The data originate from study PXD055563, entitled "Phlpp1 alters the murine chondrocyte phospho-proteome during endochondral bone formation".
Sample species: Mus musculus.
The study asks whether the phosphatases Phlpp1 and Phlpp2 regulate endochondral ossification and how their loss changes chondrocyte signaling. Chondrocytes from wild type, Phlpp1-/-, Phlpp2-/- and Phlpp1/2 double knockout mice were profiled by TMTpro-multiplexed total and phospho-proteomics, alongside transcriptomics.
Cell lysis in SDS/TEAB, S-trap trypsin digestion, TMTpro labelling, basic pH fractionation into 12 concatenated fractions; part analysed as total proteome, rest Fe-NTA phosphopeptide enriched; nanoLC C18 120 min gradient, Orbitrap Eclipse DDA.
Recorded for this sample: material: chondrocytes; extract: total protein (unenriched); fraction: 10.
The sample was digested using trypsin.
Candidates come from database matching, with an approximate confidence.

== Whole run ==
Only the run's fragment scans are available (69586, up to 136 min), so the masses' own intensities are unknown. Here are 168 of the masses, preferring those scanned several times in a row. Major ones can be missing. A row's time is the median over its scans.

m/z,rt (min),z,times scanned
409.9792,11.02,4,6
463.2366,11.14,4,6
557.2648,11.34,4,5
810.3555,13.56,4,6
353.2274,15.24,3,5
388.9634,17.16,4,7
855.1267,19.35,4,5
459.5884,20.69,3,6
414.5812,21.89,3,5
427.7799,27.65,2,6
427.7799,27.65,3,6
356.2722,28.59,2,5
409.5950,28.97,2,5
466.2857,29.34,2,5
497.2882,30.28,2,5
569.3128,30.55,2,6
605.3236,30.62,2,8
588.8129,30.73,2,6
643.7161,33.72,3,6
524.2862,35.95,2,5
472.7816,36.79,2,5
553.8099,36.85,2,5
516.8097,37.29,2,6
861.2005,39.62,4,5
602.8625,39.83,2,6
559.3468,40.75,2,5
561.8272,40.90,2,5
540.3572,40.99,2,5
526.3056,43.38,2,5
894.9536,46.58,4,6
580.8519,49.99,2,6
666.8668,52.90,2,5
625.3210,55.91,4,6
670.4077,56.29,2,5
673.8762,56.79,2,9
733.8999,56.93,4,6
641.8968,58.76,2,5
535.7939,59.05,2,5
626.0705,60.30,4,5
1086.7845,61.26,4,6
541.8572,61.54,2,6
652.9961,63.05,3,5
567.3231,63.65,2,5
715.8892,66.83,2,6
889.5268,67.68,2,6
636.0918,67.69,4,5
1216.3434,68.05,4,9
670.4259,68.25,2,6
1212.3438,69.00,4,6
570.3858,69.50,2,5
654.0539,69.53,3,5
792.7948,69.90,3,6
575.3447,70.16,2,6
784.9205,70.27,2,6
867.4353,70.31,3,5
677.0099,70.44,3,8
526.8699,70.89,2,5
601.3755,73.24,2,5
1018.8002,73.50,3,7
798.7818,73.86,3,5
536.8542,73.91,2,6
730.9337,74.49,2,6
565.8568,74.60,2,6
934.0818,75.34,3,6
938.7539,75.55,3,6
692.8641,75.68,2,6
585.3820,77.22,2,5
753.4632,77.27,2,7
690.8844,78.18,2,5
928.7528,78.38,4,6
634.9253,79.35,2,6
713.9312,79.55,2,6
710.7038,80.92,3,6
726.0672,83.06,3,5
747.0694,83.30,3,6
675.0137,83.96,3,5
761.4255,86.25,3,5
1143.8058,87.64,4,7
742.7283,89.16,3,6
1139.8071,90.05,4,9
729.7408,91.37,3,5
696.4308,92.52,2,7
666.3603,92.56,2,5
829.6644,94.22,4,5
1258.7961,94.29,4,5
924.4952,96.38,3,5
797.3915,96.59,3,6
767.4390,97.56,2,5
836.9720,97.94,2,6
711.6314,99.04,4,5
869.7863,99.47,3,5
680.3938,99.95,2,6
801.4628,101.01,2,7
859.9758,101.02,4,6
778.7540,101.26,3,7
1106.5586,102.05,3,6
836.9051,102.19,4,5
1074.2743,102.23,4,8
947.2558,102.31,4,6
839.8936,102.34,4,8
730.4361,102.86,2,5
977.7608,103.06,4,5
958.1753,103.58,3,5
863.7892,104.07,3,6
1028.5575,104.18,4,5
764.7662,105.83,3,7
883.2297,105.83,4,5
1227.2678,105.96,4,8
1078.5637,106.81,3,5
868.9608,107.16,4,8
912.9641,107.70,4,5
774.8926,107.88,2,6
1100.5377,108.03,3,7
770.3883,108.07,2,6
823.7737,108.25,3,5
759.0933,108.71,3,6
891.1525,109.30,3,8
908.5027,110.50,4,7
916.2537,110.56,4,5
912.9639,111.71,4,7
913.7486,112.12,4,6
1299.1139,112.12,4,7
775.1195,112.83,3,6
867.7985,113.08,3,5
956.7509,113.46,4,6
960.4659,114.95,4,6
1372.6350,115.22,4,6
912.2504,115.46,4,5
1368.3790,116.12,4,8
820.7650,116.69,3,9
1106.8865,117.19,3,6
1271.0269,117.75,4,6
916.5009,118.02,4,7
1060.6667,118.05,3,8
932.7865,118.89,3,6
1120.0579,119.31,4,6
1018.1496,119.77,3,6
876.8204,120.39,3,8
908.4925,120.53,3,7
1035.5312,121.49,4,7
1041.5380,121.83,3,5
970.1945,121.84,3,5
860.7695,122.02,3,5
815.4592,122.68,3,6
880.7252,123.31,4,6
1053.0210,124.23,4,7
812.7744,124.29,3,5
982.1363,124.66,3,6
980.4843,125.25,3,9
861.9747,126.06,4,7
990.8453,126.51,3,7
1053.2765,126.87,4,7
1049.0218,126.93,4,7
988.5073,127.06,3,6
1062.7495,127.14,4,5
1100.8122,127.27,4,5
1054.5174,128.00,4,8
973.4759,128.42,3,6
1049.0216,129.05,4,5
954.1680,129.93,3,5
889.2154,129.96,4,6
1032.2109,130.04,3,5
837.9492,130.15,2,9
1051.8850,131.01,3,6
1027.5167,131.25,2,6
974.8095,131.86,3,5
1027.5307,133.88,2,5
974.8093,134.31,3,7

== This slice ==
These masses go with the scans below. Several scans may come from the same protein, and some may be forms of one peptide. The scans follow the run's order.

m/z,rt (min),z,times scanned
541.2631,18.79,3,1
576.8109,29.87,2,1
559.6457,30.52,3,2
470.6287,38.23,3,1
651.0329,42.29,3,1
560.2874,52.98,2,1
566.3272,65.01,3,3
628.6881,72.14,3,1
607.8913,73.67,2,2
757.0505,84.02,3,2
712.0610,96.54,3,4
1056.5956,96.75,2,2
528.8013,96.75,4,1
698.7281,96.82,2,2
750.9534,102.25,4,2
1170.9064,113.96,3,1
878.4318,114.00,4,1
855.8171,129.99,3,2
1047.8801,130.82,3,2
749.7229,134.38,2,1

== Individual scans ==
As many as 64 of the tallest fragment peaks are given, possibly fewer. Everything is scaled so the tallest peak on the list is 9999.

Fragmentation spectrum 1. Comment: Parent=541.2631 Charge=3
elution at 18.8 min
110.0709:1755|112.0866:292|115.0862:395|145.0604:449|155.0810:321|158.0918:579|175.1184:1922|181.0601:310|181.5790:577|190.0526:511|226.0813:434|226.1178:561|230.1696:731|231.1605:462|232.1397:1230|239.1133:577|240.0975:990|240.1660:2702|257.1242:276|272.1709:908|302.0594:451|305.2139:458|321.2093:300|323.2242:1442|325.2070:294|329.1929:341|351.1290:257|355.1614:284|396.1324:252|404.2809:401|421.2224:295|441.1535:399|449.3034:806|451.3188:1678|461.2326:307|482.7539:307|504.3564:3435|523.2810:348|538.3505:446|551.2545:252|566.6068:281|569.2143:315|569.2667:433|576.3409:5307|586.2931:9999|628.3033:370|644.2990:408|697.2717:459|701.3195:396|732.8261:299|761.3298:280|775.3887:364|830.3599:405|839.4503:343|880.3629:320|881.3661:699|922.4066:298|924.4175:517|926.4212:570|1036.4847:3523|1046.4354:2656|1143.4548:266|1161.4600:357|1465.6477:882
Matches:
* [TMTpro]-RN[Deamidated]SEEDPQEGR, confident
Fragment assignments:
110.0709:1755 none|112.0866:292 imm(R-NH3)|115.0862:395 none|145.0604:449 none|155.0810:321 none|158.0918:579 y1-NH3|175.1184:1922 y1|181.0601:310 none|181.5790:577 none|190.0526:511 none|226.0813:434 none|226.1178:561 int(PQ)|230.1696:731 none|231.1605:462 b1^2+|232.1397:1230 y2|239.1133:577 none|240.0975:990 none|240.1660:2702 none|257.1242:276 none|272.1709:908 none|302.0594:451 none|305.2139:458 cleaved tag|321.2093:300 none|323.2242:1442 none|325.2070:294 none|329.1929:341 none|351.1290:257 none|355.1614:284 int(PQE)|396.1324:252 none|404.2809:401 none|421.2224:295 none|441.1535:399 none|449.3034:806 none|451.3188:1678 none|461.2326:307 b5^2+|482.7539:307 none|504.3564:3435 none|523.2810:348 none|538.3505:446 none|551.2545:252 none|566.6068:281 none|569.2143:315 none|569.2667:433 y5-NH3|576.3409:5307 b2|586.2931:9999 y5|628.3033:370 none|644.2990:408 none|697.2717:459 none|701.3195:396 y6|732.8261:299 none|761.3298:280 none|775.3887:364 b4-NH3|830.3599:405 y7|839.4503:343 none|880.3629:320 none|881.3661:699 none|922.4066:298 none|924.4175:517 none|926.4212:570 none|1036.4847:3523 b6|1046.4354:2656 y9|1143.4548:266 y10-H2O|1161.4600:357 y10|1465.6477:882 none

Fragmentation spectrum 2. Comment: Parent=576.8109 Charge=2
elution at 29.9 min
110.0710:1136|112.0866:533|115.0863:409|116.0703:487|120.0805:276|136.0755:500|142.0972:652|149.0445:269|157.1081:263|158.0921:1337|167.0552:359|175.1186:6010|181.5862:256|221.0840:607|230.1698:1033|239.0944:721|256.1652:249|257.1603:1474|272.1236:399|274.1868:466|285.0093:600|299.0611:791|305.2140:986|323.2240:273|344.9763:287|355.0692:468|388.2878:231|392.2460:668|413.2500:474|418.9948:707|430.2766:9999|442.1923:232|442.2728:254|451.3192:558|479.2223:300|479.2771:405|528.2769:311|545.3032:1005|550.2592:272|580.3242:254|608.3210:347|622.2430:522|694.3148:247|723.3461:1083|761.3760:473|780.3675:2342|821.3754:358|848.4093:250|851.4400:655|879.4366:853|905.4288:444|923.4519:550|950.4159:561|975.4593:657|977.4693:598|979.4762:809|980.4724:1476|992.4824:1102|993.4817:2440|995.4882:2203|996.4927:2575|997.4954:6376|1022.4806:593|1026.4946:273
Matches:
* [TMTpro]-SSEDGVVR, confident
Fragment assignments:
110.0710:1136 none|112.0866:533 imm(R-NH3)|115.0863:409 none|116.0703:487 none|120.0805:276 none|136.0755:500 none|142.0972:652 none|149.0445:269 none|157.1081:263 y1-H2O|158.0921:1337 y1-NH3|167.0552:359 none|175.1186:6010 y1|181.5862:256 none|221.0840:607 none|230.1698:1033 none|239.0944:721 none|256.1652:249 int(GVV)|257.1603:1474 y2-NH3|272.1236:399 int(DGV)|274.1868:466 y2|285.0093:600 none|299.0611:791 none|305.2140:986 cleaved tag|323.2240:273 none|344.9763:287 none|355.0692:468 none|388.2878:231 none|392.2460:668 b1|413.2500:474 y4-NH3|418.9948:707 none|430.2766:9999 y4|442.1923:232 none|442.2728:254 none|451.3192:558 none|479.2223:300 none|479.2771:405 b2|528.2769:311 y5-NH3|545.3032:1005 y5|550.2592:272 none|580.3242:254 a3|608.3210:347 b3|622.2430:522 none|694.3148:247 none|723.3461:1083 b4|761.3760:473 y7|780.3675:2342 b5|821.3754:358 none|848.4093:250 none|851.4400:655 a6|879.4366:853 b6|905.4288:444 none|923.4519:550 none|950.4159:561 none|975.4593:657 none|977.4693:598 none|979.4762:809 none|980.4724:1476 none|992.4824:1102 none|993.4817:2440 none|995.4882:2203 none|996.4927:2575 none|997.4954:6376 none|1022.4806:593 none|1026.4946:273 none

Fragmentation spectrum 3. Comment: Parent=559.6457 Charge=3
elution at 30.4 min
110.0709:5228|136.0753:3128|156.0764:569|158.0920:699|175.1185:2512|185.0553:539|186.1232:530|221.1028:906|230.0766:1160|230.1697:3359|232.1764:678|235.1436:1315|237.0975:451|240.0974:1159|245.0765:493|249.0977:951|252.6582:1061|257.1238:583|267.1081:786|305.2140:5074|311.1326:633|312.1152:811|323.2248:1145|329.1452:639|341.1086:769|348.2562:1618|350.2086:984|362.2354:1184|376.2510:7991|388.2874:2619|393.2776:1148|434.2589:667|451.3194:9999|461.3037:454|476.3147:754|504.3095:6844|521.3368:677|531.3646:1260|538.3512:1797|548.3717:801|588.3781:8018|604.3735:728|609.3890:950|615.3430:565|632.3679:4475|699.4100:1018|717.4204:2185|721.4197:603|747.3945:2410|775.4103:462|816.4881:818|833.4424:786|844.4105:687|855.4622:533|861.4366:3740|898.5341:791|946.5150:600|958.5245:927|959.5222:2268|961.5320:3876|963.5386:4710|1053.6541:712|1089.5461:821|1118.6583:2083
Matches:
* [TMTpro]-AQQN[Deamidated]NVEHK[TMTpro], probable
Fragment assignments:
110.0709:5228 imm(H)|136.0753:3128 none|156.0764:569 none|158.0920:699 none|175.1185:2512 none|185.0553:539 none|186.1232:530 none|221.1028:906 none|230.0766:1160 int(N[Deamidated]N)|230.1697:3359 none|232.1764:678 none|235.1436:1315 none|237.0975:451 none|240.0974:1159 none|245.0765:493 none|249.0977:951 int(EH-H2O)|252.6582:1061 none|257.1238:583 int(QQ)|267.1081:786 int(EH)|305.2140:5074 cleaved tag|311.1326:633 none|312.1152:811 none|323.2248:1145 none|329.1452:639 int(N[Deamidated]NV)|341.1086:769 none|348.2562:1618 a1|350.2086:984 y3-H2O^2+|362.2354:1184 none|376.2510:7991 b1|388.2874:2619 none|393.2776:1148 none|434.2589:667 none|451.3194:9999 y1|461.3037:454 none|476.3147:754 a2|504.3095:6844 b2|521.3368:677 none|531.3646:1260 none|538.3512:1797 none|548.3717:801 none|588.3781:8018 y2|604.3735:728 a3|609.3890:950 none|615.3430:565 b3-NH3|632.3679:4475 b3|699.4100:1018 y3-H2O|717.4204:2185 y3|721.4197:603 none|747.3945:2410 b4|775.4103:462 none|816.4881:818 y4|833.4424:786 a5|844.4105:687 b5-NH3|855.4622:533 none|861.4366:3740 b5|898.5341:791 none|946.5150:600 none|958.5245:927 none|959.5222:2268 none|961.5320:3876 none|963.5386:4710 none|1053.6541:712 none|1089.5461:821 b7|1118.6583:2083 none

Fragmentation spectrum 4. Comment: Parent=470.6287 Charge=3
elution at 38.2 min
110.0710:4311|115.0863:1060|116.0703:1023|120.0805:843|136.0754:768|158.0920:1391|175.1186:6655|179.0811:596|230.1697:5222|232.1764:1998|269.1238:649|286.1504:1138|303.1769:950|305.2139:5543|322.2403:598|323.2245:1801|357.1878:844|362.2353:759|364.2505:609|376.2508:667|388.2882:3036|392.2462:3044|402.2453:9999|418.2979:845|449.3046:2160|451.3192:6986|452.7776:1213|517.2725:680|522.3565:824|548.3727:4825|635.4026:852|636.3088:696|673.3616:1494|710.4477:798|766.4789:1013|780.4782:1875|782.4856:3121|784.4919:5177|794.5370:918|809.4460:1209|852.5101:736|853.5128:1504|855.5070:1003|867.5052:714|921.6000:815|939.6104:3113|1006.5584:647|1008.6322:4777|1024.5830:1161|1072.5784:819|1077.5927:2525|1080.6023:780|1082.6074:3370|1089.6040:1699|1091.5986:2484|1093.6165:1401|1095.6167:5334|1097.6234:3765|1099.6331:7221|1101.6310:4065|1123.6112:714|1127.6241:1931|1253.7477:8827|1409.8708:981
Matches:
* [TMTpro]-K[TMTpro]GVDVQR, confident
Fragment assignments:
110.0710:4311 none|115.0863:1060 none|116.0703:1023 none|120.0805:843 none|136.0754:768 none|158.0920:1391 y1-NH3|175.1186:6655 y1|179.0811:596 none|230.1697:5222 none|232.1764:1998 none|269.1238:649 none|286.1504:1138 y2-NH3|303.1769:950 y2|305.2139:5543 cleaved tag|322.2403:598 none|323.2245:1801 none|357.1878:844 none|362.2353:759 none|364.2505:609 none|376.2508:667 none|388.2882:3036 none|392.2462:3044 none|402.2453:9999 y3|418.2979:845 none|449.3046:2160 none|451.3192:6986 none|452.7776:1213 none|517.2725:680 y4|522.3565:824 none|548.3727:4825 none|635.4026:852 none|636.3088:696 none|673.3616:1494 y6|710.4477:798 none|766.4789:1013 none|780.4782:1875 none|782.4856:3121 none|784.4919:5177 none|794.5370:918 b2|809.4460:1209 none|852.5101:736 none|853.5128:1504 none|855.5070:1003 none|867.5052:714 none|921.6000:815 none|939.6104:3113 none|1006.5584:647 none|1008.6322:4777 b4|1024.5830:1161 none|1072.5784:819 none|1077.5927:2525 none|1080.6023:780 none|1082.6074:3370 none|1089.6040:1699 none|1091.5986:2484 none|1093.6165:1401 none|1095.6167:5334 none|1097.6234:3765 none|1099.6331:7221 none|1101.6310:4065 none|1123.6112:714 none|1127.6241:1931 none|1253.7477:8827 none|1409.8708:981 prec

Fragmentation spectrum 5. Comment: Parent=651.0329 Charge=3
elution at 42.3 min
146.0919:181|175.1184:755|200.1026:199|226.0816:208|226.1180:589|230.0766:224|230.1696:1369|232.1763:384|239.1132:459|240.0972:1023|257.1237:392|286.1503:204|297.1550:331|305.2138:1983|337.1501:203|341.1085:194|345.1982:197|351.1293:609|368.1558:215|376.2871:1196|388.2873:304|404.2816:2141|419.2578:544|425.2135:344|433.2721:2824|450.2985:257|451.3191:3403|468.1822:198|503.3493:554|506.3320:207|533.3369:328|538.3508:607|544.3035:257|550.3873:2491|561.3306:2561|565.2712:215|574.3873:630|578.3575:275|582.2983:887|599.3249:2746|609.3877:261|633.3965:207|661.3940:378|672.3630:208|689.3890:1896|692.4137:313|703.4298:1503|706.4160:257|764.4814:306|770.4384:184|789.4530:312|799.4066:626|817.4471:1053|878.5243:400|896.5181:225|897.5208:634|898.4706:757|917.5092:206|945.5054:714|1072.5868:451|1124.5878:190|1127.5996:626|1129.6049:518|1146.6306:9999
Matches:
* [TMTpro]-QQQQQQNDVVK[TMTpro], confident
Fragment assignments:
146.0919:181 none|175.1184:755 none|200.1026:199 none|226.0816:208 none|226.1180:589 none|230.0766:224 none|230.1696:1369 none|232.1763:384 none|239.1132:459 none|240.0972:1023 none|257.1237:392 none|286.1503:204 none|297.1550:331 none|305.2138:1983 cleaved tag|337.1501:203 none|341.1085:194 none|345.1982:197 none|351.1293:609 none|368.1558:215 none|376.2871:1196 none|388.2873:304 none|404.2816:2141 none|419.2578:544 none|425.2135:344 none|433.2721:2824 b1|450.2985:257 none|451.3191:3403 y1|468.1822:198 none|503.3493:554 none|506.3320:207 none|533.3369:328 a2|538.3508:607 none|544.3035:257 b2-NH3|550.3873:2491 y2|561.3306:2561 b2|565.2712:215 none|574.3873:630 none|578.3575:275 none|582.2983:887 none|599.3249:2746 none|609.3877:261 none|633.3965:207 none|661.3940:378 a3|672.3630:208 b3-NH3|689.3890:1896 b3|692.4137:313 none|703.4298:1503 none|706.4160:257 none|764.4814:306 y4|770.4384:184 none|789.4530:312 a4|799.4066:626 none|817.4471:1053 b4|878.5243:400 y5|896.5181:225 none|897.5208:634 none|898.4706:757 none|917.5092:206 a5|945.5054:714 b5|1072.5868:451 none|1124.5878:190 none|1127.5996:626 none|1129.6049:518 none|1146.6306:9999 none

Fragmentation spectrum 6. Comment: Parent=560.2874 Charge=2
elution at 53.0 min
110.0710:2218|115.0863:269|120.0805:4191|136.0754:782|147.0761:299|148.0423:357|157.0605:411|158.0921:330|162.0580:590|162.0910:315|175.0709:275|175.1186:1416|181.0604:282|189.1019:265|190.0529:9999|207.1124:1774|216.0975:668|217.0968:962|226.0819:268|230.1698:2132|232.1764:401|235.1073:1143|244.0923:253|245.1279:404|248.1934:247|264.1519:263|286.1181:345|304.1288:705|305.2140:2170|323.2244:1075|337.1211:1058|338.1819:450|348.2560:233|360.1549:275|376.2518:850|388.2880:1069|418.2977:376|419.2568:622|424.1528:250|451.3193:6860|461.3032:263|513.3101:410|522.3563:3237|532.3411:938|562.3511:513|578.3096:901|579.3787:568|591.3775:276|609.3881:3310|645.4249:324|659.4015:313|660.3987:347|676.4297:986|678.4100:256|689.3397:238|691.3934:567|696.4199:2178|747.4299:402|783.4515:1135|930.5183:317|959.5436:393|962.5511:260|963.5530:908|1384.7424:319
Matches:
* [Acetyl]-M[Oxidation]FSSSAK[TMTpro], confident
Fragment assignments:
110.0710:2218 none|115.0863:269 none|120.0805:4191 imm(F)|136.0754:782 none|147.0761:299 int(SS-CO)|148.0423:357 none|157.0605:411 int(SS-H2O)|158.0921:330 none|162.0580:590 a1|162.0910:315 none|175.0709:275 int(SS)|175.1186:1416 none|181.0604:282 none|189.1019:265 none|190.0529:9999 b1|207.1124:1774 int(FS-CO)|216.0975:668 none|217.0968:962 int(FS-H2O)|226.0819:268 none|230.1698:2132 none|232.1764:401 none|235.1073:1143 int(FS)|244.0923:253 none|245.1279:404 none|248.1934:247 none|264.1519:263 none|286.1181:345 none|304.1288:705 none|305.2140:2170 cleaved tag|323.2244:1075 none|337.1211:1058 b2|338.1819:450 none|348.2560:233 none|360.1549:275 b3-CH4SO|376.2518:850 none|388.2880:1069 none|418.2977:376 none|419.2568:622 none|424.1528:250 b3|451.3193:6860 y1|461.3032:263 none|513.3101:410 none|522.3563:3237 y2|532.3411:938 none|562.3511:513 none|578.3096:901 none|579.3787:568 none|591.3775:276 y3-H2O|609.3881:3310 y3|645.4249:324 none|659.4015:313 none|660.3987:347 none|676.4297:986 none|678.4100:256 y4-H2O|689.3397:238 none|691.3934:567 none|696.4199:2178 y4|747.4299:402 none|783.4515:1135 y5|930.5183:317 y6|959.5436:393 none|962.5511:260 none|963.5530:908 none|1384.7424:319 none

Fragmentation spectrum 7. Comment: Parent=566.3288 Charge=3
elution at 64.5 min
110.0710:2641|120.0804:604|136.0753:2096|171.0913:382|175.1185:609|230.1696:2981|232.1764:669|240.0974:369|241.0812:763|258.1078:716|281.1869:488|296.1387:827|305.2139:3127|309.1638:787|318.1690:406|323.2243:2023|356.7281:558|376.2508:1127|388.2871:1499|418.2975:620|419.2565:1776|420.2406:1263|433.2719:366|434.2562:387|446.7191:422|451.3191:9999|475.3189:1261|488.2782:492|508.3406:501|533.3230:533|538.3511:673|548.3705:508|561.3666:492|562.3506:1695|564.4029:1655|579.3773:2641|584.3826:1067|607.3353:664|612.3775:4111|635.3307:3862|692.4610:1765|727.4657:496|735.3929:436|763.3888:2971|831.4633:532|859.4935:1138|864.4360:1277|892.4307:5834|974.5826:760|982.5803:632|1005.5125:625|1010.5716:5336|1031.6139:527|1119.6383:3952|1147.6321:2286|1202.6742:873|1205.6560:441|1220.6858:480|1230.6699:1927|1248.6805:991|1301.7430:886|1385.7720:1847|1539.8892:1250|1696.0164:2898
Matches:
* [TMTpro]-NSEQEILQK[TMTpro], confident
Fragment assignments:
110.0710:2641 none|120.0804:604 none|136.0753:2096 none|171.0913:382 none|175.1185:609 none|230.1696:2981 none|232.1764:669 none|240.0974:369 none|241.0812:763 none|258.1078:716 none|281.1869:488 none|296.1387:827 none|305.2139:3127 cleaved tag|309.1638:787 none|318.1690:406 none|323.2243:2023 none|356.7281:558 none|376.2508:1127 none|388.2871:1499 none|418.2975:620 none|419.2565:1776 b1|420.2406:1263 none|433.2719:366 none|434.2562:387 none|446.7191:422 none|451.3191:9999 y1|475.3189:1261 none|488.2782:492 b2-H2O|508.3406:501 none|533.3230:533 none|538.3511:673 none|548.3705:508 none|561.3666:492 y2-H2O|562.3506:1695 y2-NH3|564.4029:1655 none|579.3773:2641 y2|584.3826:1067 none|607.3353:664 a3|612.3775:4111 none|635.3307:3862 b3|692.4610:1765 y3|727.4657:496 none|735.3929:436 a4|763.3888:2971 b4|831.4633:532 none|859.4935:1138 none|864.4360:1277 a5|892.4307:5834 b5|974.5826:760 none|982.5803:632 none|1005.5125:625 b6|1010.5716:5336 none|1031.6139:527 none|1119.6383:3952 none|1147.6321:2286 none|1202.6742:873 none|1205.6560:441 none|1220.6858:480 none|1230.6699:1927 none|1248.6805:991 none|1301.7430:886 none|1385.7720:1847 none|1539.8892:1250 none|1696.0164:2898 none

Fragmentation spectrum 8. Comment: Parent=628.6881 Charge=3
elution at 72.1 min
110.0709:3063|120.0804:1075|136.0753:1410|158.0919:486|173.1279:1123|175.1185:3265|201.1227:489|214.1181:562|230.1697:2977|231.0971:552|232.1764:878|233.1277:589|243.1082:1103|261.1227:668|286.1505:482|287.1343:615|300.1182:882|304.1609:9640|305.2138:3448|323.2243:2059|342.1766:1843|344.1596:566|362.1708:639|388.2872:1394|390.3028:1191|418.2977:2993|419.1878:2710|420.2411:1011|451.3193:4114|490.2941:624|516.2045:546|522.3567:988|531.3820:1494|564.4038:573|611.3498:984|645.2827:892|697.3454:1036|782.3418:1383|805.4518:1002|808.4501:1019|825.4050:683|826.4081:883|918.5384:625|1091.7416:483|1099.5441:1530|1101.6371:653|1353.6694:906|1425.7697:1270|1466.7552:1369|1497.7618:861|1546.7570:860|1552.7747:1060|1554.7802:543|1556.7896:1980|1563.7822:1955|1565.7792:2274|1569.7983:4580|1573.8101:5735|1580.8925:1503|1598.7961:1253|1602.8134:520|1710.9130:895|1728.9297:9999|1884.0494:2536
Matches:
* [TMTpro]-IIC[Carbamidomethyl]NLK[TMTpro]DDER, confident
Fragment assignments:
110.0709:3063 none|120.0804:1075 none|136.0753:1410 none|158.0919:486 y1-NH3|173.1279:1123 none|175.1185:3265 y1|201.1227:489 none|214.1181:562 none|230.1697:2977 none|231.0971:552 none|232.1764:878 none|233.1277:589 none|243.1082:1103 none|261.1227:668 none|286.1505:482 y2-H2O|287.1343:615 y2-NH3|300.1182:882 none|304.1609:9640 y2|305.2138:3448 cleaved tag|323.2243:2059 none|342.1766:1843 none|344.1596:566 none|362.1708:639 none|388.2872:1394 none|390.3028:1191 a1|418.2977:2993 b1|419.1878:2710 y3|420.2411:1011 none|451.3193:4114 none|490.2941:624 none|516.2045:546 y4-H2O|522.3567:988 none|531.3820:1494 b2|564.4038:573 none|611.3498:984 none|645.2827:892 none|697.3454:1036 none|782.3418:1383 none|805.4518:1002 b4|808.4501:1019 none|825.4050:683 none|826.4081:883 none|918.5384:625 b5|1091.7416:483 none|1099.5441:1530 none|1101.6371:653 none|1353.6694:906 y8|1425.7697:1270 none|1466.7552:1369 y9|1497.7618:861 none|1546.7570:860 none|1552.7747:1060 none|1554.7802:543 none|1556.7896:1980 none|1563.7822:1955 none|1565.7792:2274 none|1569.7983:4580 none|1573.8101:5735 none|1580.8925:1503 b8|1598.7961:1253 none|1602.8134:520 none|1710.9130:895 none|1728.9297:9999 none|1884.0494:2536 prec

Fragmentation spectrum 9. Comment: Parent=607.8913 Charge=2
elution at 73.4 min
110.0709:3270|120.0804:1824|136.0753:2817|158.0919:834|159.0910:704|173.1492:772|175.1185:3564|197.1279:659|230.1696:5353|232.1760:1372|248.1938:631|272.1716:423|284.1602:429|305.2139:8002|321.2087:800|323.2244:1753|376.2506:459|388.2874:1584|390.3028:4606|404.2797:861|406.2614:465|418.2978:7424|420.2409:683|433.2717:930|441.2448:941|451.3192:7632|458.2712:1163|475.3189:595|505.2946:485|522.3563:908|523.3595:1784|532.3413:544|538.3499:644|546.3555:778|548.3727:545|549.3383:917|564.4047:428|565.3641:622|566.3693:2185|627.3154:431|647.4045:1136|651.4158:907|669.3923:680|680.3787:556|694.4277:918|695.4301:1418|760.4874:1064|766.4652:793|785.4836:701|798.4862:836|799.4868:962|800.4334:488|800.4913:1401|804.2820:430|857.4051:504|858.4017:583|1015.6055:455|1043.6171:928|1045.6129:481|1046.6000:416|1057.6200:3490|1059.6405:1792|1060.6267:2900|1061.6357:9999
Matches: not identified

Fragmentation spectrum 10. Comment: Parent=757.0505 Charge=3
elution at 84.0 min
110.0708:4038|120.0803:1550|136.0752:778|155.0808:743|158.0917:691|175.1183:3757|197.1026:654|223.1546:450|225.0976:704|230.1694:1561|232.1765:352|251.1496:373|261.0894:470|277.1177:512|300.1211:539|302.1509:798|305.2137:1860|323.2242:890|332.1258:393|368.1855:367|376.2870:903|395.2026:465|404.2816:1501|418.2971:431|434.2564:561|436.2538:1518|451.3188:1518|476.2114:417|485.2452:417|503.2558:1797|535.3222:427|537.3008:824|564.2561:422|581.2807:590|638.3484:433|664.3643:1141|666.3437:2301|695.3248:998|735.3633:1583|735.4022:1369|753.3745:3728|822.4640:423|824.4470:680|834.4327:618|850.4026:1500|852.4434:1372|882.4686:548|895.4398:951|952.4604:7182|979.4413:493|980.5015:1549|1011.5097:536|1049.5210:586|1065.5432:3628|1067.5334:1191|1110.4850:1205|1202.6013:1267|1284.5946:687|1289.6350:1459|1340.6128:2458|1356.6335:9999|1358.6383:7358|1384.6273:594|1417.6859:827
Matches:
* [TMTpro]-MTESVQSHIGSLNWGYR, confident
Fragment assignments:
110.0708:4038 imm(H)|120.0803:1550 none|136.0752:778 imm(Y)|155.0808:743 none|158.0917:691 y1-NH3|175.1183:3757 y1|197.1026:654 int(SH-CO)|223.1546:450 int(HI-CO)|225.0976:704 int(SH)|230.1694:1561 none|232.1765:352 none|251.1496:373 int(HI)|261.0894:470 none|277.1177:512 none|300.1211:539 none|302.1509:798 none|305.2137:1860 cleaved tag|323.2242:890 none|332.1258:393 none|368.1855:367 none|376.2870:903 none|395.2026:465 y3|404.2816:1501 none|418.2971:431 none|434.2564:561 none|436.2538:1518 b1|451.3188:1518 none|476.2114:417 none|485.2452:417 none|503.2558:1797 none|535.3222:427 none|537.3008:824 b2|564.2561:422 y4-NH3|581.2807:590 y4|638.3484:433 a3|664.3643:1141 none|666.3437:2301 b3|695.3248:998 y5|735.3633:1583 b4-H2O|735.4022:1369 none|753.3745:3728 b4|822.4640:423 none|824.4470:680 a5|834.4327:618 b5-H2O|850.4026:1500 none|852.4434:1372 b5|882.4686:548 none|895.4398:951 y7|952.4604:7182 y8|979.4413:493 none|980.5015:1549 b6|1011.5097:536 none|1049.5210:586 b7-H2O|1065.5432:3628 y9|1067.5334:1191 b7|1110.4850:1205 none|1202.6013:1267 y10|1284.5946:687 none|1289.6350:1459 y11|1340.6128:2458 none|1356.6335:9999 none|1358.6383:7358 none|1384.6273:594 none|1417.6859:827 y12

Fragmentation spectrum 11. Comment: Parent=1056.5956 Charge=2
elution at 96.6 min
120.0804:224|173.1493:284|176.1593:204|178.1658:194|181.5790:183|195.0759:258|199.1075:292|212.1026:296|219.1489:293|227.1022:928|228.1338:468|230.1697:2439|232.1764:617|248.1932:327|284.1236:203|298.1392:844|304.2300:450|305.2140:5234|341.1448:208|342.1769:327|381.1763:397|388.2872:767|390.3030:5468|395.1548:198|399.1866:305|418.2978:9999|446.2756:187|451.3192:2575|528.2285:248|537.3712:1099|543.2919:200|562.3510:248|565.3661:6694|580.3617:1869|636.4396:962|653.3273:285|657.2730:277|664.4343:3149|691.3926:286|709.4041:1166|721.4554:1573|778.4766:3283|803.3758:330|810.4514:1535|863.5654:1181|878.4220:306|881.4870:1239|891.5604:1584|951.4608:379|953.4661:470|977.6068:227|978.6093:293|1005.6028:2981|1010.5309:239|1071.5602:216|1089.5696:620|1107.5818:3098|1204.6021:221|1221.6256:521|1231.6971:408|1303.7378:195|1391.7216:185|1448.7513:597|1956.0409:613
Matches:
* [TMTpro]-IFVGGLNPEATEEK[TMTpro], confident
Fragment assignments:
120.0804:224 imm(F)|173.1493:284 none|176.1593:204 none|178.1658:194 none|181.5790:183 none|195.0759:258 none|199.1075:292 int(PE-CO)|212.1026:296 int(NP)|219.1489:293 none|227.1022:928 int(PE)|228.1338:468 int(LN)|230.1697:2439 none|232.1764:617 none|248.1932:327 none|284.1236:203 none|298.1392:844 int(PEA)|304.2300:450 none|305.2140:5234 cleaved tag|341.1448:208 int(NPE)|342.1769:327 int(GGLN)|381.1763:397 none|388.2872:767 none|390.3030:5468 a1|395.1548:198 none|399.1866:305 int(PEAT)|418.2978:9999 b1|446.2756:187 none|451.3192:2575 y1|528.2285:248 int(PEATE)|537.3712:1099 a2|543.2919:200 none|562.3510:248 y2-H2O|565.3661:6694 b2|580.3617:1869 y2|636.4396:962 a3|653.3273:285 none|657.2730:277 int(PEATEE)|664.4343:3149 b3|691.3926:286 y3-H2O|709.4041:1166 y3|721.4554:1573 b4|778.4766:3283 b5|803.3758:330 none|810.4514:1535 y4|863.5654:1181 a6|878.4220:306 none|881.4870:1239 y5|891.5604:1584 b6|951.4608:379 none|953.4661:470 none|977.6068:227 a7|978.6093:293 none|1005.6028:2981 b7|1010.5309:239 y6|1071.5602:216 none|1089.5696:620 y7-H2O|1107.5818:3098 y7|1204.6021:221 y8-NH3|1221.6256:521 y8|1231.6971:408 b9|1303.7378:195 none|1391.7216:185 y10|1448.7513:597 y11|1956.0409:613 none

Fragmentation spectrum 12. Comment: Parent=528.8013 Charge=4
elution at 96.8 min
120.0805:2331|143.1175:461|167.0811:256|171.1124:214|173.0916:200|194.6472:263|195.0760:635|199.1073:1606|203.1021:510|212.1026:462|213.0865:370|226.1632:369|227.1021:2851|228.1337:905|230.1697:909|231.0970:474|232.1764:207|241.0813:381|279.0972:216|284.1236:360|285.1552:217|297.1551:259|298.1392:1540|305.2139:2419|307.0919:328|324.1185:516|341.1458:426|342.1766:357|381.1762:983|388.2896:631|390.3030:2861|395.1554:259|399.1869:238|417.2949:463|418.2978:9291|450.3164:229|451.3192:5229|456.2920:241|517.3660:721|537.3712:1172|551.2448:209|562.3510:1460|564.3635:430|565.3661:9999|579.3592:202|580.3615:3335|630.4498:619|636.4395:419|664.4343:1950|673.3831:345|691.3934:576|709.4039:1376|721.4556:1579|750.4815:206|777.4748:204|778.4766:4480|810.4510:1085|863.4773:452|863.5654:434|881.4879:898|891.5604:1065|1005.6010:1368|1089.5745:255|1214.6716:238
The same neutral mass as scan 11, at another charge and at about the same time. The peaks in common include scan 11's b5, b6, b7, y1, y2, y3, y4 and y5.
Matches:
* [TMTpro]-IFVGGLNPEATEEK[TMTpro], confident
Fragment assignments:
120.0805:2331 imm(F)|143.1175:461 int(GL-CO)|167.0811:256 none|171.1124:214 int(GL)|173.0916:200 int(AT)|194.6472:263 none|195.0760:635 none|199.1073:1606 int(PE-CO)|203.1021:510 int(TE-CO)|212.1026:462 int(NP)|213.0865:370 int(TE-H2O)|226.1632:369 y1^2+|227.1021:2851 int(PE)|228.1337:905 int(LN)|230.1697:909 none|231.0970:474 int(TE)|232.1764:207 none|241.0813:381 none|279.0972:216 none|284.1236:360 none|285.1552:217 int(GLN)|297.1551:259 none|298.1392:1540 int(PEA)|305.2139:2419 cleaved tag|307.0919:328 none|324.1185:516 none|341.1458:426 int(NPE)|342.1766:357 int(GGLN)|381.1762:983 none|388.2896:631 none|390.3030:2861 a1|395.1554:259 none|399.1869:238 int(PEAT)|417.2949:463 none|418.2978:9291 b1|450.3164:229 none|451.3192:5229 y1|456.2920:241 none|517.3660:721 none|537.3712:1172 a2|551.2448:209 none|562.3510:1460 y2-H2O|564.3635:430 none|565.3661:9999 b2|579.3592:202 none|580.3615:3335 y2|630.4498:619 none|636.4395:419 a3|664.4343:1950 b3|673.3831:345 none|691.3934:576 y3-H2O|709.4039:1376 y3|721.4556:1579 b4|750.4815:206 a5|777.4748:204 none|778.4766:4480 b5|810.4510:1085 y4|863.4773:452 y5-H2O|863.5654:434 a6|881.4879:898 y5|891.5604:1065 b6|1005.6010:1368 b7|1089.5745:255 y7-H2O|1214.6716:238 b9-NH3

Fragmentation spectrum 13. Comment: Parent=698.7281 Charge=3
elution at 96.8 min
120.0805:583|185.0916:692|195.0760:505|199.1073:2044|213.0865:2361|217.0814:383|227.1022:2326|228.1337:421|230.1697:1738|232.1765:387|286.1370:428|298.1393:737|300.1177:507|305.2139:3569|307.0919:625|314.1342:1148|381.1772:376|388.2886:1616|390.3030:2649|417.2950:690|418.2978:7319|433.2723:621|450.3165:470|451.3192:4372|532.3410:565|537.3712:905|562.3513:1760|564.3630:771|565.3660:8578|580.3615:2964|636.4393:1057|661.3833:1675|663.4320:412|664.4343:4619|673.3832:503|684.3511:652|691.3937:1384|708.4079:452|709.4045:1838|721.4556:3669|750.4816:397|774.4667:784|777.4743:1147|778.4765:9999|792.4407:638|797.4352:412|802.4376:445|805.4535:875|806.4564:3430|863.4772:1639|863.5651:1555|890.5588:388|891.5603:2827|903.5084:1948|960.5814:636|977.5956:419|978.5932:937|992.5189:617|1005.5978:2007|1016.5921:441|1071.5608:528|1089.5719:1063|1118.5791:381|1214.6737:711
Compared with scan 12, the neutral mass is about 18.01 Da lighter. Recurring here: scan 12's b3, b4, b5, b6, b7, y1, y2 and y3. Shifted by that mass: that scan's y4 to 792.4407, y5 to 863.4772.
Matches:
* [TMTpro]-IFVGGLNPEAT[Dehydrated]EEK[TMTpro], likely
* [TMTpro]-IFVGGLNPEATE[Dehydrated]EK[TMTpro], unlikely
The peaks do not settle the modification site.
Fragment assignments, taking the likeliest candidate:
120.0805:583 imm(F)|185.0916:692 int(T[Dehydrated]E-CO)|195.0760:505 int(T[Dehydrated]E-H2O)|199.1073:2044 int(PE-CO)|213.0865:2361 int(T[Dehydrated]E)|217.0814:383 none|227.1022:2326 int(PE)|228.1337:421 int(LN)|230.1697:1738 none|232.1765:387 none|286.1370:428 none|298.1393:737 int(PEA)|300.1177:507 none|305.2139:3569 cleaved tag|307.0919:625 none|314.1342:1148 none|381.1772:376 int(PEAT[Dehydrated])|388.2886:1616 none|390.3030:2649 a1|417.2950:690 none|418.2978:7319 b1|433.2723:621 none|450.3165:470 none|451.3192:4372 y1|532.3410:565 none|537.3712:905 a2|562.3513:1760 y2-H2O|564.3630:771 none|565.3660:8578 b2|580.3615:2964 y2|636.4393:1057 a3|661.3833:1675 none|663.4320:412 none|664.4343:4619 b3|673.3832:503 none|684.3511:652 none|691.3937:1384 y3-H2O|708.4079:452 none|709.4045:1838 y3|721.4556:3669 b4|750.4816:397 a5|774.4667:784 none|777.4743:1147 none|778.4765:9999 b5|792.4407:638 y4|797.4352:412 none|802.4376:445 none|805.4535:875 none|806.4564:3430 none|863.4772:1639 y5|863.5651:1555 a6|890.5588:388 none|891.5603:2827 b6|903.5084:1948 none|960.5814:636 none|977.5956:419 none|978.5932:937 none|992.5189:617 y6|1005.5978:2007 b7|1016.5921:441 none|1071.5608:528 y7-H2O|1089.5719:1063 y7|1118.5791:381 none|1214.6737:711 b9-NH3

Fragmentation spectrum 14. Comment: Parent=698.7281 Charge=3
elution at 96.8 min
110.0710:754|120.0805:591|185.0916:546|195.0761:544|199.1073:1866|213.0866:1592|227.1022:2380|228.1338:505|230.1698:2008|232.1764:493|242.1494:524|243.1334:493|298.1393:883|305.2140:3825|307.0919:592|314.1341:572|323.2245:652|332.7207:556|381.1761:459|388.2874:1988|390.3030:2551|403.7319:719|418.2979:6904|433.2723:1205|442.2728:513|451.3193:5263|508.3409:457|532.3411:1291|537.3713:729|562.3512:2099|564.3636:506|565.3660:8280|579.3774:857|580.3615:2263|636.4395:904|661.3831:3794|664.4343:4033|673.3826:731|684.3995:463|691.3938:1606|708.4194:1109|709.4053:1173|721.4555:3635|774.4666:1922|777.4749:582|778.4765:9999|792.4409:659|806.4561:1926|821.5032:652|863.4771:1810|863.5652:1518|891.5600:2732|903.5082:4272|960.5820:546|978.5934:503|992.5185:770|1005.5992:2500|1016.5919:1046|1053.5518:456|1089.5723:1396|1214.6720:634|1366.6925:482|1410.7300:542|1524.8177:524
Against scan 12, the neutral mass is about 18.01 Da lighter. Shared peaks include that scan's b3, b4, b5, b6, b7, y1, y2 and y3. Shifted by that mass: scan 12's y4 to 792.4409, y5 to 863.4771.
Matches:
* [TMTpro]-IFVGGLNPEAT[Dehydrated]EEK[TMTpro], possible
* [TMTpro]-IFVGGLNPEATE[Dehydrated]EK[TMTpro], unlikely
The peaks do not settle the modification site.
Fragment assignments, taking the likeliest candidate:
110.0710:754 none|120.0805:591 imm(F)|185.0916:546 int(T[Dehydrated]E-CO)|195.0761:544 int(T[Dehydrated]E-H2O)|199.1073:1866 int(PE-CO)|213.0866:1592 int(T[Dehydrated]E)|227.1022:2380 int(PE)|228.1338:505 int(LN)|230.1698:2008 none|232.1764:493 none|242.1494:524 none|243.1334:493 none|298.1393:883 int(PEA)|305.2140:3825 cleaved tag|307.0919:592 none|314.1341:572 none|323.2245:652 none|332.7207:556 none|381.1761:459 int(PEAT[Dehydrated])|388.2874:1988 none|390.3030:2551 a1|403.7319:719 none|418.2979:6904 b1|433.2723:1205 none|442.2728:513 none|451.3193:5263 y1|508.3409:457 none|532.3411:1291 none|537.3713:729 a2|562.3512:2099 y2-H2O|564.3636:506 none|565.3660:8280 b2|579.3774:857 none|580.3615:2263 y2|636.4395:904 a3|661.3831:3794 none|664.4343:4033 b3|673.3826:731 none|684.3995:463 none|691.3938:1606 y3-H2O|708.4194:1109 none|709.4053:1173 y3|721.4555:3635 b4|774.4666:1922 none|777.4749:582 none|778.4765:9999 b5|792.4409:659 y4|806.4561:1926 none|821.5032:652 none|863.4771:1810 y5|863.5652:1518 a6|891.5600:2732 b6|903.5082:4272 none|960.5820:546 none|978.5934:503 none|992.5185:770 y6|1005.5992:2500 b7|1016.5919:1046 none|1053.5518:456 none|1089.5723:1396 y7|1214.6720:634 b9-NH3|1366.6925:482 none|1410.7300:542 none|1524.8177:524 none

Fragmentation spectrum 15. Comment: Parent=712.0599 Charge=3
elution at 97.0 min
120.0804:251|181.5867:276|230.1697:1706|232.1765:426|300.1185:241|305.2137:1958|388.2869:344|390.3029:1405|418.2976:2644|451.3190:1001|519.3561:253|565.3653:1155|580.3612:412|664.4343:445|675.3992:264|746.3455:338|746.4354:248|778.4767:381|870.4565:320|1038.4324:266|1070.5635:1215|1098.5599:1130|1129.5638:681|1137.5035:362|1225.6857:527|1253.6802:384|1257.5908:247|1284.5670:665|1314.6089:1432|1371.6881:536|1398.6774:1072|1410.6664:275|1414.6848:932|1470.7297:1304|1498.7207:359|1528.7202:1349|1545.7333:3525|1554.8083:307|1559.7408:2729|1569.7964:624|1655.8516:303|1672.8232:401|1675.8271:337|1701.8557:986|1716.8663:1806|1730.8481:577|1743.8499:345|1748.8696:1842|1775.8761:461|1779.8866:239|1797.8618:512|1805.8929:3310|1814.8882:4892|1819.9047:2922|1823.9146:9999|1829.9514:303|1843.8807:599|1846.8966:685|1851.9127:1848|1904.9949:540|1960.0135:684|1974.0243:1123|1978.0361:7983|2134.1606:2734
Relative to scan 11, the neutral mass is about 21.98 Da heavier. Shared peaks include that scan's b1, b2, b3, b5, y1 and y2. Shifted by that mass: scan 11's b9 to 1253.6802, y7 to 1129.5638, y11 to 1470.7297.
Matches:
* [TMTpro]-IFVGGLNPEATEEK[TMTpro] with a sodium ion in place of a proton (+21.982 Da) (unlocalised), probable
Fragment assignments:
120.0804:251 imm(F)|181.5867:276 none|230.1697:1706 none|232.1765:426 none|300.1185:241 none|305.2137:1958 cleaved tag|388.2869:344 none|390.3029:1405 a1|418.2976:2644 b1|451.3190:1001 y1|519.3561:253 none|565.3653:1155 b2|580.3612:412 y2|664.4343:445 b3|675.3992:264 none|746.3455:338 none|746.4354:248 none|778.4767:381 b5|870.4565:320 none|1038.4324:266 none|1070.5635:1215 none|1098.5599:1130 none|1129.5638:681 y7|1137.5035:362 none|1225.6857:527 a9|1253.6802:384 b9|1257.5908:247 none|1284.5670:665 none|1314.6089:1432 none|1371.6881:536 none|1398.6774:1072 none|1410.6664:275 none|1414.6848:932 none|1470.7297:1304 y11|1498.7207:359 none|1528.7202:1349 none|1545.7333:3525 none|1554.8083:307 b12|1559.7408:2729 none|1569.7964:624 y12|1655.8516:303 none|1672.8232:401 none|1675.8271:337 none|1701.8557:986 none|1716.8663:1806 y13|1730.8481:577 none|1743.8499:345 none|1748.8696:1842 none|1775.8761:461 none|1779.8866:239 none|1797.8618:512 none|1805.8929:3310 none|1814.8882:4892 none|1819.9047:2922 none|1823.9146:9999 none|1829.9514:303 none|1843.8807:599 none|1846.8966:685 none|1851.9127:1848 none|1904.9949:540 none|1960.0135:684 none|1974.0243:1123 none|1978.0361:7983 none|2134.1606:2734 prec

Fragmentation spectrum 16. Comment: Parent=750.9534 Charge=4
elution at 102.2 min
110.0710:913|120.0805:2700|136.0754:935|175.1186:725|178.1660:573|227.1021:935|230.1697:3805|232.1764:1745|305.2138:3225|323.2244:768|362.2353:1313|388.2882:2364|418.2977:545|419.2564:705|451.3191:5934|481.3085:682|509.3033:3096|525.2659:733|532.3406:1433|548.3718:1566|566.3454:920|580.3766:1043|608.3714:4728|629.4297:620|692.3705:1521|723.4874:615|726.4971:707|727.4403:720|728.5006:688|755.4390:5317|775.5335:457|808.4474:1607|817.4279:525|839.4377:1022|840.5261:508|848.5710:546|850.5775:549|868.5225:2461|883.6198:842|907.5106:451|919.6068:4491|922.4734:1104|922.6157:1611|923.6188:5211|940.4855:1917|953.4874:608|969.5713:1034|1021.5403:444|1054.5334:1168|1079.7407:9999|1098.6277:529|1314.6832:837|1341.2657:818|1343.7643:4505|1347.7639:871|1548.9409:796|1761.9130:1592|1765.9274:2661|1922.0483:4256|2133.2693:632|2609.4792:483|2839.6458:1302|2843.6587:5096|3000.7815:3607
Matches:
* [TMTpro]-GFVFITFK[TMTpro]EEDPVK[TMTpro]K[TMTpro], confident
Fragment assignments:
110.0710:913 none|120.0805:2700 imm(F)|136.0754:935 none|175.1186:725 none|178.1660:573 none|227.1021:935 none|230.1697:3805 none|232.1764:1745 none|305.2138:3225 cleaved tag|323.2244:768 none|362.2353:1313 b1|388.2882:2364 none|418.2977:545 none|419.2564:705 none|451.3191:5934 y1|481.3085:682 a2|509.3033:3096 b2|525.2659:733 none|532.3406:1433 none|548.3718:1566 none|566.3454:920 none|580.3766:1043 a3|608.3714:4728 b3|629.4297:620 int(PVK[TMTpro])|692.3705:1521 none|723.4874:615 none|726.4971:707 none|727.4403:720 a4|728.5006:688 none|755.4390:5317 b4|775.5335:457 none|808.4474:1607 none|817.4279:525 none|839.4377:1022 none|840.5261:508 a5|848.5710:546 none|850.5775:549 none|868.5225:2461 b5|883.6198:842 y2|907.5106:451 none|919.6068:4491 none|922.4734:1104 none|922.6157:1611 none|923.6188:5211 none|940.4855:1917 none|953.4874:608 none|969.5713:1034 b6|1021.5403:444 none|1054.5334:1168 none|1079.7407:9999 y4|1098.6277:529 b7-H2O|1314.6832:837 none|1341.2657:818 none|1343.7643:4505 none|1347.7639:871 none|1548.9409:796 b8|1761.9130:1592 none|1765.9274:2661 none|1922.0483:4256 b11|2133.2693:632 y10|2609.4792:483 none|2839.6458:1302 none|2843.6587:5096 none|3000.7815:3607 prec

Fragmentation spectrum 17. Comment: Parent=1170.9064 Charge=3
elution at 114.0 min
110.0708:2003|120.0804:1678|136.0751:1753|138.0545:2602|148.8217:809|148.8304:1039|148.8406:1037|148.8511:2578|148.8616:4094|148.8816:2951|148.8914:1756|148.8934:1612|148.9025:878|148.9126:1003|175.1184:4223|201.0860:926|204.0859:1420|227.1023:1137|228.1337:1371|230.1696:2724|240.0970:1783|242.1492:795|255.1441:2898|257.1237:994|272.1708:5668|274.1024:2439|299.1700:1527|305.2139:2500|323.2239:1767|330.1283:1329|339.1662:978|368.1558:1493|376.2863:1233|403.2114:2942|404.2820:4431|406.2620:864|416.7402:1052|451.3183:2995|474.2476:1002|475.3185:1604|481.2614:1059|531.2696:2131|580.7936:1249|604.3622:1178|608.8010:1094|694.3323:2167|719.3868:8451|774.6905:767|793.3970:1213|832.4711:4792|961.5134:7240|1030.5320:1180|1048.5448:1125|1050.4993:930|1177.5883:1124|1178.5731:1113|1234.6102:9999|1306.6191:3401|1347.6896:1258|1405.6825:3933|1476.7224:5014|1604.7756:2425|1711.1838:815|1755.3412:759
Matches:
* [TMTpro]-VAEDLESEGLMAEEVQAVQQQEVYGAMPR, confident
Fragment assignments:
110.0708:2003 none|120.0804:1678 none|136.0751:1753 imm(Y)|138.0545:2602 none|148.8217:809 none|148.8304:1039 none|148.8406:1037 none|148.8511:2578 none|148.8616:4094 none|148.8816:2951 none|148.8914:1756 none|148.8934:1612 none|148.9025:878 none|148.9126:1003 none|175.1184:4223 y1|201.0860:926 int(AE)|204.0859:1420 none|227.1023:1137 none|228.1337:1371 int(VQ)|230.1696:2724 none|240.0970:1783 none|242.1492:795 none|255.1441:2898 y2-NH3|257.1237:994 int(QQ)|272.1708:5668 y2|274.1024:2439 int(SEG)|299.1700:1527 int(VQA)|305.2139:2500 cleaved tag|323.2239:1767 none|330.1283:1329 int(AEE)|339.1662:978 none|368.1558:1493 none|376.2863:1233 a1|403.2114:2942 y3|404.2820:4431 b1|406.2620:864 none|416.7402:1052 none|451.3183:2995 none|474.2476:1002 y4|475.3185:1604 b2|481.2614:1059 none|531.2696:2131 y5|580.7936:1249 none|604.3622:1178 b3|608.8010:1094 none|694.3323:2167 y6|719.3868:8451 b4|774.6905:767 none|793.3970:1213 y7|832.4711:4792 b5|961.5134:7240 b6|1030.5320:1180 b7-H2O|1048.5448:1125 b7|1050.4993:930 y9|1177.5883:1124 b8|1178.5731:1113 none|1234.6102:9999 b9|1306.6191:3401 y11|1347.6896:1258 b10|1405.6825:3933 y12|1476.7224:5014 y13|1604.7756:2425 y14|1711.1838:815 none|1755.3412:759 none

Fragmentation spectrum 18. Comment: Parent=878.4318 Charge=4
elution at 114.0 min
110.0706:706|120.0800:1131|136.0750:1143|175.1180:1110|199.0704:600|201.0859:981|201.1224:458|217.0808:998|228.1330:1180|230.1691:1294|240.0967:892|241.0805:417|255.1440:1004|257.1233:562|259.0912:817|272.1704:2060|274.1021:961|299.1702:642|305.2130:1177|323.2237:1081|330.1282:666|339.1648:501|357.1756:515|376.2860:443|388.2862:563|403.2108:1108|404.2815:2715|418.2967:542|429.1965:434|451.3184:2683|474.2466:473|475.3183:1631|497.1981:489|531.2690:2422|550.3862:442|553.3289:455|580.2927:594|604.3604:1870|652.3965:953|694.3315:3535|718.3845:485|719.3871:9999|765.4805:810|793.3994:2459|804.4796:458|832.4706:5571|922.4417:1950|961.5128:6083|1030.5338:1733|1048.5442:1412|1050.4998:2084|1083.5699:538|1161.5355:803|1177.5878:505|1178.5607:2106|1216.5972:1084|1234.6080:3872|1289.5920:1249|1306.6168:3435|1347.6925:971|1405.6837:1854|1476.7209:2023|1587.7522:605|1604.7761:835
The same neutral mass as scan 17, in a different charge state and at about the same time. Shared peaks include scan 17's y5, y6, y7, y9, y11, y12, y13 and y14.
Matches:
* [TMTpro]-VAEDLESEGLMAEEVQAVQQQEVYGAMPR, confident
Fragment assignments:
110.0706:706 none|120.0800:1131 none|136.0750:1143 imm(Y)|175.1180:1110 y1|199.0704:600 int(ES-H2O)|201.0859:981 int(AE)|201.1224:458 none|217.0808:998 int(ES)|228.1330:1180 int(VQ)|230.1691:1294 none|240.0967:892 none|241.0805:417 int(EE-H2O)|255.1440:1004 y2-NH3|257.1233:562 int(QQ)|259.0912:817 int(EE)|272.1704:2060 y2|274.1021:961 int(SEG)|299.1702:642 int(VQA)|305.2130:1177 cleaved tag|323.2237:1081 none|330.1282:666 int(AEE)|339.1648:501 int(EVQ-H2O)|357.1756:515 int(EVQ)|376.2860:443 a1|388.2862:563 none|403.2108:1108 y3|404.2815:2715 b1|418.2967:542 none|429.1965:434 int(AEDL)|451.3184:2683 none|474.2466:473 y4|475.3183:1631 b2|497.1981:489 none|531.2690:2422 y5|550.3862:442 none|553.3289:455 none|580.2927:594 none|604.3604:1870 b3|652.3965:953 none|694.3315:3535 y6|718.3845:485 none|719.3871:9999 b4|765.4805:810 none|793.3994:2459 y7|804.4796:458 a5|832.4706:5571 b5|922.4417:1950 y8|961.5128:6083 b6|1030.5338:1733 b7-H2O|1048.5442:1412 b7|1050.4998:2084 y9|1083.5699:538 none|1161.5355:803 y10-NH3|1177.5878:505 b8|1178.5607:2106 y10|1216.5972:1084 b9-H2O|1234.6080:3872 b9|1289.5920:1249 y11-NH3|1306.6168:3435 y11|1347.6925:971 b10|1405.6837:1854 y12|1476.7209:2023 y13|1587.7522:605 y14-NH3|1604.7761:835 y14

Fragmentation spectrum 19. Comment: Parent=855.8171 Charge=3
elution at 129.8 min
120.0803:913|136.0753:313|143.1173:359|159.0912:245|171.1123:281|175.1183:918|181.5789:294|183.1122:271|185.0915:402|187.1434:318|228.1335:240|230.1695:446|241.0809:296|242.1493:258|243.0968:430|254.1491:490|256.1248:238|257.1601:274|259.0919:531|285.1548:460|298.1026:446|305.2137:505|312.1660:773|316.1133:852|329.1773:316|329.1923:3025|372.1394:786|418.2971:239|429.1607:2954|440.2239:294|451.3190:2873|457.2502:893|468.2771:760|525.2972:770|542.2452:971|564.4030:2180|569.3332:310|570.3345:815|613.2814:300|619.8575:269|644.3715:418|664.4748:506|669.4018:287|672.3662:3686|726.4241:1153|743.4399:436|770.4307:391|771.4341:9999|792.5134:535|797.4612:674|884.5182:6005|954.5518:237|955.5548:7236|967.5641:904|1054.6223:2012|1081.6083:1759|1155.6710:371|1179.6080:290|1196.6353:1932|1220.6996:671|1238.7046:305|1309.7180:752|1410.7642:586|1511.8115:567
Matches:
* [TMTpro]-YGFVIAVTTIDNIGAGVIQPGR, confident
Fragment assignments:
120.0803:913 imm(F)|136.0753:313 imm(Y)|143.1173:359 int(AV-CO)|159.0912:245 none|171.1123:281 int(AV)|175.1183:918 y1|181.5789:294 none|183.1122:271 none|185.0915:402 none|187.1434:318 none|228.1335:240 int(NI)|230.1695:446 none|241.0809:296 none|242.1493:258 int(IQ)|243.0968:430 none|254.1491:490 none|256.1248:238 none|257.1601:274 none|259.0919:531 none|285.1548:460 int(NIG)|298.1026:446 none|305.2137:505 cleaved tag|312.1660:773 y3-NH3|316.1133:852 none|329.1773:316 none|329.1923:3025 y3|372.1394:786 none|418.2971:239 none|429.1607:2954 none|440.2239:294 y4-NH3|451.3190:2873 none|457.2502:893 y4|468.2771:760 b1|525.2972:770 b2|542.2452:971 none|564.4030:2180 none|569.3332:310 none|570.3345:815 y5|613.2814:300 none|619.8575:269 none|644.3715:418 a3|664.4748:506 none|669.4018:287 y6|672.3662:3686 b3|726.4241:1153 y7|743.4399:436 a4|770.4307:391 none|771.4341:9999 b4|792.5134:535 none|797.4612:674 y8|884.5182:6005 b5|954.5518:237 none|955.5548:7236 b6|967.5641:904 y10|1054.6223:2012 b7|1081.6083:1759 y11|1155.6710:371 b8|1179.6080:290 y12-NH3|1196.6353:1932 y12|1220.6996:671 none|1238.7046:305 b9-H2O|1309.7180:752 y13|1410.7642:586 y14|1511.8115:567 y15

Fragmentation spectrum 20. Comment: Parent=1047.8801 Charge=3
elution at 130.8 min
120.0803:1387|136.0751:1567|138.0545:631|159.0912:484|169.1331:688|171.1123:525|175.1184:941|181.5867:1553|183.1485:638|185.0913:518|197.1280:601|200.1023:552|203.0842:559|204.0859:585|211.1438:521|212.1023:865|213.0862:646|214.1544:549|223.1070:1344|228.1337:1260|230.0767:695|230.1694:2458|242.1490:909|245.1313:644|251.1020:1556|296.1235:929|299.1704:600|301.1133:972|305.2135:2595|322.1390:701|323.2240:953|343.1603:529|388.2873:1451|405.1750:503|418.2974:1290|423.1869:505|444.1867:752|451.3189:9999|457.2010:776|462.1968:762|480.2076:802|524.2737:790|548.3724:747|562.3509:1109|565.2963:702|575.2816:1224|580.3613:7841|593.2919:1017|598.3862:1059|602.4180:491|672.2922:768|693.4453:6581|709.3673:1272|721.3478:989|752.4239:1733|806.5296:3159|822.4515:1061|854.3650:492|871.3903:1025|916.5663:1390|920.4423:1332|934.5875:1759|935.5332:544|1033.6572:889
Matches:
* SYATGIQAQGGTNINDAMLMAVQLLEK[TMTpro], confident
Fragment assignments:
120.0803:1387 none|136.0751:1567 imm(Y)|138.0545:631 none|159.0912:484 none|169.1331:688 none|171.1123:525 int(GI)|175.1184:941 none|181.5867:1553 none|183.1485:638 none|185.0913:518 none|197.1280:601 none|200.1023:552 int(QA)|203.0842:559 int(AM)|204.0859:585 none|211.1438:521 none|212.1023:865 none|213.0862:646 none|214.1544:549 int(IQ-CO)|223.1070:1344 a2|228.1337:1260 int(NI)|230.0767:695 int(ND)|230.1694:2458 none|242.1490:909 int(IQ)|245.1313:644 int(ML)|251.1020:1556 b2|296.1235:929 none|299.1704:600 int(GIQ)|301.1133:972 int(NDA)|305.2135:2595 cleaved tag|322.1390:701 b3|323.2240:953 none|343.1603:529 int(IND)|388.2873:1451 none|405.1750:503 b4-H2O|418.2974:1290 none|423.1869:505 b4|444.1867:752 none|451.3189:9999 y1|457.2010:776 int(NIND)|462.1968:762 b5-H2O|480.2076:802 b5|524.2737:790 none|548.3724:747 none|562.3509:1109 y2-H2O|565.2963:702 a6|575.2816:1224 b6-H2O|580.3613:7841 y2|593.2919:1017 b6|598.3862:1059 none|602.4180:491 none|672.2922:768 none|693.4453:6581 y3|709.3673:1272 none|721.3478:989 b7|752.4239:1733 none|806.5296:3159 y4|822.4515:1061 none|854.3650:492 none|871.3903:1025 none|916.5663:1390 none|920.4423:1332 b9|934.5875:1759 y5|935.5332:544 none|1033.6572:889 y6

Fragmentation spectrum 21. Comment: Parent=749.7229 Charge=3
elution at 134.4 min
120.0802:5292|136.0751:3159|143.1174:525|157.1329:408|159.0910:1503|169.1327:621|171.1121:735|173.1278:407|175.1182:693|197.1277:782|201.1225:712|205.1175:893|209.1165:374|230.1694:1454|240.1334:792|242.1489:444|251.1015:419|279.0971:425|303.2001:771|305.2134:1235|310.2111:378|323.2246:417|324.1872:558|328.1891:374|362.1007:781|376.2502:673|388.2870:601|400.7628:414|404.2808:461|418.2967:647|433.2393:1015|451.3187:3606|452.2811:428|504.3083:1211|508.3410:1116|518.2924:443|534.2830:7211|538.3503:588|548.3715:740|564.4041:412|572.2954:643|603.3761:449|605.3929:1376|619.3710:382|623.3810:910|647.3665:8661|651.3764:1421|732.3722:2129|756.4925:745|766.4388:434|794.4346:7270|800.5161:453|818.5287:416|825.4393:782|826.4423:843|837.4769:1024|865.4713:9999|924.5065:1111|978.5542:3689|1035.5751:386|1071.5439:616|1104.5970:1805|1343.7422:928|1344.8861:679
Matches:
* [TMTpro]-NDIFAIGSLMDDYLGLVS, probable
Fragment assignments:
120.0802:5292 imm(F)|136.0751:3159 imm(Y)|143.1174:525 int(IG-CO)|157.1329:408 none|159.0910:1503 none|169.1327:621 none|171.1121:735 int(IG)|173.1278:407 int(SL-CO)|175.1182:693 none|197.1277:782 none|201.1225:712 int(SL)|205.1175:893 y2|209.1165:374 none|230.1694:1454 none|240.1334:792 none|242.1489:444 int(AIG)|251.1015:419 int(DY-CO)|279.0971:425 int(DY)|303.2001:771 none|305.2134:1235 cleaved tag|310.2111:378 none|323.2246:417 none|324.1872:558 none|328.1891:374 none|362.1007:781 int(MDD)|376.2502:673 none|388.2870:601 none|400.7628:414 none|404.2808:461 none|418.2967:647 none|433.2393:1015 none|451.3187:3606 none|452.2811:428 none|504.3083:1211 none|508.3410:1116 none|518.2924:443 none|534.2830:7211 b2|538.3503:588 none|548.3715:740 none|564.4041:412 none|572.2954:643 none|603.3761:449 none|605.3929:1376 none|619.3710:382 a3|623.3810:910 none|647.3665:8661 b3|651.3764:1421 none|732.3722:2129 none|756.4925:745 none|766.4388:434 a4|794.4346:7270 b4|800.5161:453 none|818.5287:416 none|825.4393:782 none|826.4423:843 none|837.4769:1024 a5|865.4713:9999 b5|924.5065:1111 none|978.5542:3689 b6|1035.5751:386 b7|1071.5439:616 none|1104.5970:1805 b8-H2O|1343.7422:928 none|1344.8861:679 none

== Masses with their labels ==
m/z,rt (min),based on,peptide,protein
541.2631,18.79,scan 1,[TMTpro]-RN[Deamidated]SEEDPQEGR,Nbas
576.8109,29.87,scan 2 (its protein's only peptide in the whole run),[TMTpro]-SSEDGVVR,Pja2 (rests on one peptide)
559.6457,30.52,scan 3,[TMTpro]-AQQN[Deamidated]NVEHK[TMTpro],Rps7
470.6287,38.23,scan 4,[TMTpro]-K[TMTpro]GVDVQR,Nbas
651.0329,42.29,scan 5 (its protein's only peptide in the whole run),[TMTpro]-QQQQQQNDVVK[TMTpro],Rab35 (rests on one peptide)
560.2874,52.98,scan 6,[Acetyl]-M[Oxidation]FSSSAK[TMTpro],Rps7
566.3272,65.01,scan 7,[TMTpro]-NSEQEILQK[TMTpro],Nbas
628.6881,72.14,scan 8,[TMTpro]-IIC[Carbamidomethyl]NLK[TMTpro]DDER,Txnrd1
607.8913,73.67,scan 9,unknown,-
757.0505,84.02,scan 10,[TMTpro]-MTESVQSHIGSLNWGYR,Txnrd1
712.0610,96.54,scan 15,"[TMTpro]-IFVGGLNPEATEEK[TMTpro] and a sodium ion in place of a proton (+21.982 Da), position not fixed by the fragments",Hnrnpab
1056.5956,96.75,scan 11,[TMTpro]-IFVGGLNPEATEEK[TMTpro],Hnrnpab
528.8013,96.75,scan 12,[TMTpro]-IFVGGLNPEATEEK[TMTpro],Hnrnpab
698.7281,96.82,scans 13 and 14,[TMTpro]-IFVGGLNPEAT[Dehydrated]EEK[TMTpro] (site uncertain),Hnrnpab
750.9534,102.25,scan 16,[TMTpro]-GFVFITFK[TMTpro]EEDPVK[TMTpro]K[TMTpro],Hnrnpab
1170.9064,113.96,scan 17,[TMTpro]-VAEDLESEGLMAEEVQAVQQQEVYGAMPR,Sptan1
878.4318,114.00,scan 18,[TMTpro]-VAEDLESEGLMAEEVQAVQQQEVYGAMPR,Sptan1
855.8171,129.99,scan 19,[TMTpro]-YGFVIAVTTIDNIGAGVIQPGR,Polr2g
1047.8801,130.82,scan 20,SYATGIQAQGGTNINDAMLMAVQLLEK[TMTpro],"ITIH4 of Bos taurus, a contaminant"
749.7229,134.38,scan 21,[TMTpro]-NDIFAIGSLMDDYLGLVS,Polr2g

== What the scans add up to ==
- Scans 1, 4 and 7: 3 peptides of Neuroblastoma amplified sequence (Nbas, E9Q411). These scans cover residues 1638-1644, 1920-1930 and 1963-1971 of its 2356 residues.
- Scans 3 and 6: 2 peptides of Small ribosomal subunit protein eS7 (Rps7, P62082). These scans cover residues 1-7 and 161-169 of its 194 residues.
- Scans 8 and 10: 2 peptides of Thioredoxin reductase 1, cytoplasmic (Txnrd1, Q9JMH6). These scans cover residues 215-231 and 539-548 of its 613 residues.
- Scans 11, 12, 13, 14, 15 and 16: 2 peptides of Heterogeneous nuclear ribonucleoprotein A/B (Hnrnpab, Q99020). These scans cover residues 161-174 and 201-215 of its 285 residues.
- Scans 19 and 21: 2 peptides of DNA-directed RNA polymerase II subunit RPB7 (Polr2g, P62488). These scans cover residues 42-63 and 155-172 of its 172 residues.